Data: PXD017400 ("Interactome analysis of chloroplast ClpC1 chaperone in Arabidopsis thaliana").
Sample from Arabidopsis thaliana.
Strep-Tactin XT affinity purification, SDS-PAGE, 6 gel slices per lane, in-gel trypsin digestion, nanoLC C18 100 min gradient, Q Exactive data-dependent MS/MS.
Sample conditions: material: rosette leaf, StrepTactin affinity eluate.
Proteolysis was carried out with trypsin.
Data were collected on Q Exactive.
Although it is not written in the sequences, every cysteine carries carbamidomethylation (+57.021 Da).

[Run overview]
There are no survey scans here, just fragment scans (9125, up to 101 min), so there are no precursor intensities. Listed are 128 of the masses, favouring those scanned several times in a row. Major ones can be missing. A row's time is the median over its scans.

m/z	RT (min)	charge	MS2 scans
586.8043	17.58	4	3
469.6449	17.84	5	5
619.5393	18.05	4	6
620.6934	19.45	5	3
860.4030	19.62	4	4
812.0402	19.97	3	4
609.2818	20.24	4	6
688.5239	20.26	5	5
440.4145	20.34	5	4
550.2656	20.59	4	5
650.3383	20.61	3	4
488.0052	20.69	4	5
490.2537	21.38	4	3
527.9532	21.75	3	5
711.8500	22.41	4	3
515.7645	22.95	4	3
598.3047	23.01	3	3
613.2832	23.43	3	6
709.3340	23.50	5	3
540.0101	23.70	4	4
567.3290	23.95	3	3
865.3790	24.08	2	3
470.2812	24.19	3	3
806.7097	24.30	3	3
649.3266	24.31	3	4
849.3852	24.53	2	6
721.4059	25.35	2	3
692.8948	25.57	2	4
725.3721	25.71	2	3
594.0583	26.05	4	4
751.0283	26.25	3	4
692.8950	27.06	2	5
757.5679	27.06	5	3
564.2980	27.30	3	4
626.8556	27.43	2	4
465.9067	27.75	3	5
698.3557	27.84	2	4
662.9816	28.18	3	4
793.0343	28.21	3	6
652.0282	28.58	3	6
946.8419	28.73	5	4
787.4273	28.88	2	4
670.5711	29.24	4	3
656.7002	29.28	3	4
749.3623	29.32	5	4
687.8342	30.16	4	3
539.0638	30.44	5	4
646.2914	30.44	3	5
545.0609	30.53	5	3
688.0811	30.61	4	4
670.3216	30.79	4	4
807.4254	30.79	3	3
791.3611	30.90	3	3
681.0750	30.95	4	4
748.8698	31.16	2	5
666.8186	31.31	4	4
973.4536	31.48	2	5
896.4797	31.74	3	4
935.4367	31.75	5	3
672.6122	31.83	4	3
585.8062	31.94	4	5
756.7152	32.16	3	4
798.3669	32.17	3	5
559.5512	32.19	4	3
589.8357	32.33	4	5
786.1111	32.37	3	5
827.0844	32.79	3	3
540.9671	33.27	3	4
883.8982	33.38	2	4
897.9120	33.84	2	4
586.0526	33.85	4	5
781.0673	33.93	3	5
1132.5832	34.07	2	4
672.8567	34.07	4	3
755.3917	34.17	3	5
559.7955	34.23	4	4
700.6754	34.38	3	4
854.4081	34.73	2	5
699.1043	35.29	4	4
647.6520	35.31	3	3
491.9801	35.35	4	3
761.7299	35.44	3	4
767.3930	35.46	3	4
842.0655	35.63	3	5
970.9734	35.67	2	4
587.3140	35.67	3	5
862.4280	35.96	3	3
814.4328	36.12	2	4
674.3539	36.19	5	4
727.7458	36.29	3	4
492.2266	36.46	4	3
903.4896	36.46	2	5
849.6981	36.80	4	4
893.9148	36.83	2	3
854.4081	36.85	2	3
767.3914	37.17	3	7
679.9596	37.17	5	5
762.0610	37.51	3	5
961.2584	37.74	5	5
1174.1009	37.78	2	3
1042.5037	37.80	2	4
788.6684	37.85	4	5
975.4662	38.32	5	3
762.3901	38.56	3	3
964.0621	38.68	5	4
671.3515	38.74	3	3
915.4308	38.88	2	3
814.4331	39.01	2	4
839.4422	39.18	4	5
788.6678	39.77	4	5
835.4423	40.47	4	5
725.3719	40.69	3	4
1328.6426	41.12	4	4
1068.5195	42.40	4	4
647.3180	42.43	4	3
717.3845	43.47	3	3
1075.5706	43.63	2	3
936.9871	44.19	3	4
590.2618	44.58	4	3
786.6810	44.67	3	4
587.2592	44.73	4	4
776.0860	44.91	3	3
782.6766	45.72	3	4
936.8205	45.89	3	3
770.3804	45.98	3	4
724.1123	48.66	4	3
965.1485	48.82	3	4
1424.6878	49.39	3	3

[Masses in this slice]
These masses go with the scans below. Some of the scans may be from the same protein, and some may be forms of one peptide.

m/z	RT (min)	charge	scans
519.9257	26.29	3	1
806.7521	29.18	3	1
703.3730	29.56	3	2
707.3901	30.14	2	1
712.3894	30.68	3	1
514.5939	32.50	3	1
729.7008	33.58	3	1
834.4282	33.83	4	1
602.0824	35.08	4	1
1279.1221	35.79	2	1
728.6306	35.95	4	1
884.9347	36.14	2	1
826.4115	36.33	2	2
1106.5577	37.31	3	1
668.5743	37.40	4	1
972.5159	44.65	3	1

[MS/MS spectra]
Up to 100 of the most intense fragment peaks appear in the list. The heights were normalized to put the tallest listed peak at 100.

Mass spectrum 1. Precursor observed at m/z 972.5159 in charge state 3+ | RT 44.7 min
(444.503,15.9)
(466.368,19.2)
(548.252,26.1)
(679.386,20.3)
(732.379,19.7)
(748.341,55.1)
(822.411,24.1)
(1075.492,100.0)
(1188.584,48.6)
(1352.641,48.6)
Candidate sequences:
* IAKDVTELIGNTPLVYLNNVAEGCVGR: 60%
Source protein: Cysteine synthase 1 (OASA1, P47998), if the peptide is right
Ion assignments:
m/z 548.25: y5
m/z 748.34: y7
m/z 822.41: y15-NH3++
m/z 1075.49: y10
m/z 1188.58: y11

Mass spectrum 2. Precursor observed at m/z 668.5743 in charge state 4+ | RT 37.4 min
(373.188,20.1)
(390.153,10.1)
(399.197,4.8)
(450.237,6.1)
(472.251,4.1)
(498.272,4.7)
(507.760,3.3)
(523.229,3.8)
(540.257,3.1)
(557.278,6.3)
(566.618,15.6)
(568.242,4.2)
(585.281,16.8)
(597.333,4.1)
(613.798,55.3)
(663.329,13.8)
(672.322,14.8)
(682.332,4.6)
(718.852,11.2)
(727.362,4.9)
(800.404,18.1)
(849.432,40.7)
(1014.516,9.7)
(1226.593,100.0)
Candidate sequences:
* NNLGWPYEPFQVPDDVKSHWSR: 99%
Source protein: Transketolase-1, chloroplastic (TKL-1, Q8RWV0)
Ion assignments:
m/z 373.19: int PFQ
m/z 399.20: b4
m/z 450.24: y7++
m/z 507.76: y8++
m/z 566.62: y14+++
m/z 568.24: b5-NH3
m/z 585.28: b5
m/z 613.80: y10++
m/z 663.33: y11++
m/z 672.32: y5
m/z 682.33: b6
m/z 718.85: y12-NH3++
m/z 727.36: y12++
m/z 800.40: y6
m/z 849.43: y14++
m/z 1014.52: y8
m/z 1226.59: y10

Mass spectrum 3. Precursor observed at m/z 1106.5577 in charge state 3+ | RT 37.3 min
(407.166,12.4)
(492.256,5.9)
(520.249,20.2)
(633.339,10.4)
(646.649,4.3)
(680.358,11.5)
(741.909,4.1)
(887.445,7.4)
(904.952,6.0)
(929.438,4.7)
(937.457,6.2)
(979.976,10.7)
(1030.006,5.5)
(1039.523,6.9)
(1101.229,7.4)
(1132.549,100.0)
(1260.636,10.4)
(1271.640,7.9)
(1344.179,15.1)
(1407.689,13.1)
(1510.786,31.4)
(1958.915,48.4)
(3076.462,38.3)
Candidate sequences:
* (-17.03)-QASHLLKYDSTLGIFDADVKPSGDSALSVDGK: 90%
Source protein: Glyceraldehyde-3-phosphate dehydrogenase GAPA2, chloroplastic (GAPA2, Q9LPW0)
Ion assignments:
m/z 407.17: b4
m/z 492.26: a5
m/z 520.25: b5
m/z 633.34: b6
m/z 680.36: y14++
m/z 979.98: b18++
m/z 1039.52: b9
m/z 1132.55: y12
m/z 1260.64: y13
m/z 1271.64: b24++
m/z 1510.79: b14
m/z 1958.92: b18

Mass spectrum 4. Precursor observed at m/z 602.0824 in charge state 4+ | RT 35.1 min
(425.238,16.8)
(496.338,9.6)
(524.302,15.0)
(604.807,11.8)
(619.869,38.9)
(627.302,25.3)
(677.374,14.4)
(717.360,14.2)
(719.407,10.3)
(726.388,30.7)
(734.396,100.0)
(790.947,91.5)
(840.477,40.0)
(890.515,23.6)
Candidate sequences:
* DSPLDVVVINDTGGVKQASHLLK: 90%
Source protein: Glyceraldehyde-3-phosphate dehydrogenase GAPA2, chloroplastic (GAPA2, Q9LPW0)
Ion assignments:
m/z 425.24: int PLDV
m/z 619.87: y12++
m/z 627.30: b6
m/z 677.37: y13++
m/z 734.40: y14++
m/z 790.95: y15++
m/z 840.48: y16++

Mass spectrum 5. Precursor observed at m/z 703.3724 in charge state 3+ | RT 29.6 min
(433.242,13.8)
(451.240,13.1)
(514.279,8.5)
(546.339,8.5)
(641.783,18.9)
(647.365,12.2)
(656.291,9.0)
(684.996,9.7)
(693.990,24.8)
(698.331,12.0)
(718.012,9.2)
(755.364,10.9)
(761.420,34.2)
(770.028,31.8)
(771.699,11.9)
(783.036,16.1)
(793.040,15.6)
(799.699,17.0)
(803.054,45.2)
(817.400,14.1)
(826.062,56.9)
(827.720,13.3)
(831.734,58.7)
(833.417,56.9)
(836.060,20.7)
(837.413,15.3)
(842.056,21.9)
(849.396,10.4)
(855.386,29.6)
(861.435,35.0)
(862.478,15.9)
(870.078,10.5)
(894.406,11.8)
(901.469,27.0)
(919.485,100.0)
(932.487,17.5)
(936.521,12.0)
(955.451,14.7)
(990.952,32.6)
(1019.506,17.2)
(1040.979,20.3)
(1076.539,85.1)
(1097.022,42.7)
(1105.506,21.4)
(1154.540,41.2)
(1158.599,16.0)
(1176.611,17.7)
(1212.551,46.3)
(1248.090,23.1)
Candidate sequences:
* GTGGKIDGFVSGIGTGGTITGAGK: 90%
Source protein: Cysteine synthase 1 (OASA1, P47998)
Ion assignments:
m/z 433.24: y5
m/z 451.24: y11-H2O++
m/z 647.37: y7
m/z 761.42: y9
m/z 833.42: b9
m/z 862.48: y10
m/z 901.47: y11-H2O
m/z 919.49: y11
m/z 932.49: b10
m/z 1019.51: b11
m/z 1076.54: b12
m/z 1158.60: y14-H2O
m/z 1176.61: y14

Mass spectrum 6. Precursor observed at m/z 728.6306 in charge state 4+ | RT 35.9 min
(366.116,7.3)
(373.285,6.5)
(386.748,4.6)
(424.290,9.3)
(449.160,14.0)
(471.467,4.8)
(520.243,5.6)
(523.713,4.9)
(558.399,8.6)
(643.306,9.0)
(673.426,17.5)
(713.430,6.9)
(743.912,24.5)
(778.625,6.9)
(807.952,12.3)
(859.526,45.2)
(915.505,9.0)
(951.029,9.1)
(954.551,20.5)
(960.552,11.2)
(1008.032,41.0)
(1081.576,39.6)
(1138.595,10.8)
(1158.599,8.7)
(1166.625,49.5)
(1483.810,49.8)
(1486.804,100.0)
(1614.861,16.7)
Candidate sequences:
* YDSTLGIFDADVKPSGDSALSVDGKIIK: 90%
Source protein: Glyceraldehyde-3-phosphate dehydrogenase GAPA2, chloroplastic (GAPA2, Q9LPW0)
Ion assignments:
m/z 373.29: y3
m/z 386.75: y7++
m/z 449.16: b4-H2O
m/z 558.40: y5
m/z 673.43: y6
m/z 743.91: y15++
m/z 807.95: y16++
m/z 859.53: y8
m/z 1008.03: y20++
m/z 1081.58: y21++
m/z 1166.63: y23++
m/z 1486.80: y15

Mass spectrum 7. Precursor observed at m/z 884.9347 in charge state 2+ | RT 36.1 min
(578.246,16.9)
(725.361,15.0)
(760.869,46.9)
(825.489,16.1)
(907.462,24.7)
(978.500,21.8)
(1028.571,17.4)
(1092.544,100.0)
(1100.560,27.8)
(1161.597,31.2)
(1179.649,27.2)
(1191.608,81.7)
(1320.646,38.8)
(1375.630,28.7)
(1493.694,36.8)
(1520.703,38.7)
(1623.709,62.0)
Candidate sequences:
* TFAEEVNAAFRDAAEK: 99%
Source protein: Glyceraldehyde-3-phosphate dehydrogenase GAPA2, chloroplastic (GAPA2, Q9LPW0)
Ion assignments:
m/z 578.25: b5
m/z 760.87: y14++
m/z 907.46: y8
m/z 978.50: y9
m/z 1092.54: y10
m/z 1191.61: y11
m/z 1320.65: y12
m/z 1493.69: b14

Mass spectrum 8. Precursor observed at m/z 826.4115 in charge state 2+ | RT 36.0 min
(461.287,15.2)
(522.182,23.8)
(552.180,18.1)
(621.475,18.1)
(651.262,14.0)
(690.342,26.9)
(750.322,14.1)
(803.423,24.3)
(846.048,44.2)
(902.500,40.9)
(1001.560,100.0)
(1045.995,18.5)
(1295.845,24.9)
Candidate sequences:
* DSPLDVVVINDTGGVK + an aluminium ion in place of three protons (+23.958 Da) (site open): 40%
Source protein: Glyceraldehyde-3-phosphate dehydrogenase GAPA2, chloroplastic (GAPA2, Q9LPW0), if the peptide is right
Ion assignments:
m/z 552.18: b5
m/z 651.26: b6
m/z 690.34: y7
m/z 750.32: b7
m/z 803.42: y8
m/z 902.50: y9
m/z 1001.56: y10

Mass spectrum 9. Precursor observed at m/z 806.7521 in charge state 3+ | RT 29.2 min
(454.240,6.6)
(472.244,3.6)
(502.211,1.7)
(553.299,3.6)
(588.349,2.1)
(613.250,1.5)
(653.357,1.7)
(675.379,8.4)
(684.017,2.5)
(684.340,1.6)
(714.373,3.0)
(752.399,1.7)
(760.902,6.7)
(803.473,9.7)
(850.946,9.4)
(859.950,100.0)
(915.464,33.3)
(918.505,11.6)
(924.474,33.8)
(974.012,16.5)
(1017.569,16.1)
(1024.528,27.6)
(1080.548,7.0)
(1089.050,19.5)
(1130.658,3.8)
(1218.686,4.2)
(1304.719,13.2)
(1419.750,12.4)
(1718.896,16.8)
Candidate sequences:
* AAVETVEPTTDSSIVDKSVNSIR: 99%
Source protein: Transketolase-1, chloroplastic (TKL-1, Q8RWV0)
Ion assignments:
m/z 472.24: b5
m/z 553.30: b6-H2O
m/z 588.35: y5
m/z 675.38: y6
m/z 752.40: y14-NH3++
m/z 760.90: y14++
m/z 803.47: y7
m/z 850.95: y16-H2O++
m/z 859.95: y16++
m/z 915.46: y17-H2O++
m/z 918.51: y8
m/z 924.47: y17++
m/z 974.01: y18++
m/z 1017.57: y9
m/z 1024.53: y19++
m/z 1080.55: y20-NH3++
m/z 1089.05: y20++
m/z 1130.66: y10
m/z 1304.72: y12
m/z 1419.75: y13
m/z 1718.90: y16

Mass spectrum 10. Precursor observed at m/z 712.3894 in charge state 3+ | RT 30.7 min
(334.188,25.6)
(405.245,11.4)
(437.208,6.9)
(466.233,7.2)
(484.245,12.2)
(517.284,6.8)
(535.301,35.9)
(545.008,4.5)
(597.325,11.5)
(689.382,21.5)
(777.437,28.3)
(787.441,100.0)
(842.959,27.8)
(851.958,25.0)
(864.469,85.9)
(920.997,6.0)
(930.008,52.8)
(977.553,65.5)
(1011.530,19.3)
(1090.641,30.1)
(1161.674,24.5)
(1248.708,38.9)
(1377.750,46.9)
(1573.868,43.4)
Candidate sequences:
* LYGVEPVESAILSGGKPGPHK: 99%
Source protein: Cysteine synthase 1 (OASA1, P47998)
Ion assignments:
m/z 535.30: y5
m/z 597.33: int PVESAI
m/z 689.38: y14++
m/z 777.44: y8
m/z 787.44: y16++
m/z 842.96: y17-H2O++
m/z 851.96: y17++
m/z 864.47: y9
m/z 921.00: y19-H2O++
m/z 930.01: y19++
m/z 977.55: y10
m/z 1011.53: y20++
m/z 1090.64: y11
m/z 1161.67: y12
m/z 1248.71: y13
m/z 1377.75: y14
m/z 1573.87: y16

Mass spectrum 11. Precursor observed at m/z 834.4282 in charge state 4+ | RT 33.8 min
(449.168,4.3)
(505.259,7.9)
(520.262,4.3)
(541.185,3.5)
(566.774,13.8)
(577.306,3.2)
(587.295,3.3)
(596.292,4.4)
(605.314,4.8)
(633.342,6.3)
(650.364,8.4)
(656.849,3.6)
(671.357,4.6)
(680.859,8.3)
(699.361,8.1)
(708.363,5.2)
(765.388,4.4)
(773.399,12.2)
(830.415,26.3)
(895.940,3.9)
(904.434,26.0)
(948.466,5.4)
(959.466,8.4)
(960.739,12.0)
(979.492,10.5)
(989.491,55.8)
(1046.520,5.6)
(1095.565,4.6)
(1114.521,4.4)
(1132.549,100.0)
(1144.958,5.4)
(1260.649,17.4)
Relative to scan 3, the neutral mass is about 17.03 Da heavier. The peaks in common include that scan's y12 and y13. Shifted by that mass: scan 3's b6 to 650.36.
Candidate sequences:
* QASHLLKYDSTLGIFDADVKPSGDSALSVDGK: 90%
Source protein: Glyceraldehyde-3-phosphate dehydrogenase GAPA2, chloroplastic (GAPA2, Q9LPW0)
Ion assignments:
m/z 449.17: int FDAD
m/z 505.26: y5
m/z 520.26: b9-NH3++
m/z 566.77: y12++
m/z 633.34: b6-NH3
m/z 650.36: b6
m/z 671.36: y14-H2O++
m/z 699.36: b13-NH3++
m/z 773.40: y16++
m/z 895.94: y18-NH3++
m/z 904.43: y18++
m/z 948.47: y10
m/z 979.49: b18-H2O++
m/z 989.49: y20++
m/z 1114.52: y12-H2O
m/z 1132.55: y12
m/z 1260.65: y13

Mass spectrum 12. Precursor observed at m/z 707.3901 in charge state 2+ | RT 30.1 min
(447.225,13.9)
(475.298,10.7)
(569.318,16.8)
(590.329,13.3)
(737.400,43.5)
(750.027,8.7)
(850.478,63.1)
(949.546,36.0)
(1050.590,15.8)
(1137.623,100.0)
Candidate sequences:
* YLSTVLFDATRK: 99%
Source protein: Cysteine synthase 1 (OASA1, P47998)
Ion assignments:
m/z 447.23: b4-H2O
m/z 475.30: y4
m/z 569.32: y10++
m/z 590.33: y5
m/z 737.40: y6
m/z 850.48: y7
m/z 949.55: y8
m/z 1050.59: y9
m/z 1137.62: y10

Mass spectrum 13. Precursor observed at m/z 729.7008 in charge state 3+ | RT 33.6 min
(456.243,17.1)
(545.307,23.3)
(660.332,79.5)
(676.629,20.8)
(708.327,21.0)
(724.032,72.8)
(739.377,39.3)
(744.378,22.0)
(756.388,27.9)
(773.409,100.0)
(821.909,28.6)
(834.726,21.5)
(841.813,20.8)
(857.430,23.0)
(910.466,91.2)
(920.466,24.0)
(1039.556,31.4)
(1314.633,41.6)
Candidate sequences:
* (-17.03)-QGEGLNKYYLQHLDELQR: 90%
Source protein: 26S proteasome regulatory subunit 8 homolog B (RPT6B, Q94BQ2)
Ion assignments:
m/z 545.31: y4
m/z 660.33: y5
m/z 724.03: prec-NH3+++
m/z 739.38: y11++
m/z 756.39: y6-NH3
m/z 773.41: y6
m/z 821.91: b14++
m/z 910.47: y7

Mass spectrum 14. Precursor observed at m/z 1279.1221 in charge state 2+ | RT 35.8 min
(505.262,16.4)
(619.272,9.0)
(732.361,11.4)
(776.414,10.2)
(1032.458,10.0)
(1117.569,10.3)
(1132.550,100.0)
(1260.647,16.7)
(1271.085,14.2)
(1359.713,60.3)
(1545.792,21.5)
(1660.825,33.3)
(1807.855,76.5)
Against scan 11, this peptide measures about 777.45 Da lighter. Recurring here: scan 11's y5, y12 and y13.
Candidate sequences:
* YDSTLGIFDADVKPSGDSALSVDGK: 90%
Source protein: Glyceraldehyde-3-phosphate dehydrogenase GAPA2, chloroplastic (GAPA2, Q9LPW0)
Ion assignments:
m/z 505.26: y5
m/z 619.27: b6-H2O
m/z 732.36: b7-H2O
m/z 776.41: y8
m/z 1132.55: y12
m/z 1260.65: y13
m/z 1359.71: y14
m/z 1545.79: y16
m/z 1660.83: y17
m/z 1807.86: y18

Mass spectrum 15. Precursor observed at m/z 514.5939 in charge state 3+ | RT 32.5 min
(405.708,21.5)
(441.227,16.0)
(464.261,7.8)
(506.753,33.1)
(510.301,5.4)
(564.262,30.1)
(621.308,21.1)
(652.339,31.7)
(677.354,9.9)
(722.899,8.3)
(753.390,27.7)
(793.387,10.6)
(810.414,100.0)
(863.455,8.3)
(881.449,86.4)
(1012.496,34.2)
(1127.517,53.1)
Candidate sequences:
* STILDMAGTFSDKR: 99%
Source protein: hypothetical protein (At3g29240, A0A384KBC8)
Ion assignments:
m/z 405.71: y7++
m/z 441.23: y8++
m/z 506.75: y9++
m/z 564.26: y10++
m/z 652.34: y5
m/z 677.35: y12++
m/z 753.39: y6
m/z 793.39: y7-NH3
m/z 810.41: y7
m/z 881.45: y8
m/z 1012.50: y9
m/z 1127.52: y10

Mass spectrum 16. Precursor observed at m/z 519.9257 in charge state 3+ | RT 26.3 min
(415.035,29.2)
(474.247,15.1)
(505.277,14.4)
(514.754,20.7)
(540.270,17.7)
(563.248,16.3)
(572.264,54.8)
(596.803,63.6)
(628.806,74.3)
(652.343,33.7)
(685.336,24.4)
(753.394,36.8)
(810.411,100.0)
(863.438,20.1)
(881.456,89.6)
Relative to scan 15, the neutral mass is about 16.00 Da heavier. Recurring here: that scan's y5, y6, y7 and y8. Shifted by that mass, divided by the ion's charge: that scan's y9++ to 514.75, y10++ to 572.26, y12++ to 685.34.
Candidate sequences:
* STILDM(+15.99)AGTFSDKR: 99%
Source protein: hypothetical protein (At3g29240, A0A384KBC8)
Ion assignments:
m/z 505.28: y4
m/z 514.75: y9++
m/z 563.25: y10-H2O++
m/z 572.26: y10++
m/z 596.80: y11-CH4SO++
m/z 628.81: y11++
m/z 652.34: y5
m/z 685.34: y12++
m/z 753.39: y6
m/z 810.41: y7
m/z 863.44: y8-H2O
m/z 881.46: y8

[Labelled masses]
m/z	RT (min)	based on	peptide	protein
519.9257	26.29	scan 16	STILDM(+15.99)AGTFSDKR	hypothetical protein (A0A384KBC8)
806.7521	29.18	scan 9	AAVETVEPTTDSSIVDKSVNSIR	TKL-1
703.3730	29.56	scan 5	GTGGKIDGFVSGIGTGGTITGAGK	OASA1
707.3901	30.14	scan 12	YLSTVLFDATRK	OASA1
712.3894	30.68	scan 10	LYGVEPVESAILSGGKPGPHK	OASA1
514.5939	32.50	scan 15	STILDMAGTFSDKR	hypothetical protein (A0A384KBC8)
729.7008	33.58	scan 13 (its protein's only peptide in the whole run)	(-17.03)-QGEGLNKYYLQHLDELQR	RPT6B (rests on one peptide)
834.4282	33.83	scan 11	QASHLLKYDSTLGIFDADVKPSGDSALSVDGK	GAPA2
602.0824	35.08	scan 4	DSPLDVVVINDTGGVKQASHLLK	GAPA2
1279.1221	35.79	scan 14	YDSTLGIFDADVKPSGDSALSVDGK	GAPA2
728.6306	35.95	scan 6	YDSTLGIFDADVKPSGDSALSVDGKIIK	GAPA2
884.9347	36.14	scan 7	TFAEEVNAAFRDAAEK	GAPA2
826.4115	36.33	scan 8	DSPLDVVVINDTGGVK, carrying an aluminium ion in place of three protons (+23.958 Da) at an undetermined site (only a guess)	GAPA2, if the peptide is right
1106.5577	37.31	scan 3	(-17.03)-QASHLLKYDSTLGIFDADVKPSGDSALSVDGK	GAPA2
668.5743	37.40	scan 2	NNLGWPYEPFQVPDDVKSHWSR	TKL-1
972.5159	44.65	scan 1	IAKDVTELIGNTPLVYLNNVAEGCVGR (uncertain)	OASA1, if the peptide is right

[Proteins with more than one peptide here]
- Scans 2 and 9: 2 peptides of Transketolase-1, chloroplastic (TKL-1, Q8RWV0). These scans cover residues 67-89 and 354-375 of its 741 residues.
- Scans 3, 4, 6, 7, 11 and 14: 5 peptides of Glyceraldehyde-3-phosphate dehydrogenase GAPA2, chloroplastic (GAPA2, Q9LPW0). These scans cover residues 88-138 and 316-331 of its 399 residues. Scan 8 may belong here too.
- Scans 5, 10 and 12: 3 peptides of Cysteine synthase 1 (OASA1, P47998). These scans cover residues 168-191, 202-222 and 302-313 of its 322 residues. Scan 1 may belong here too.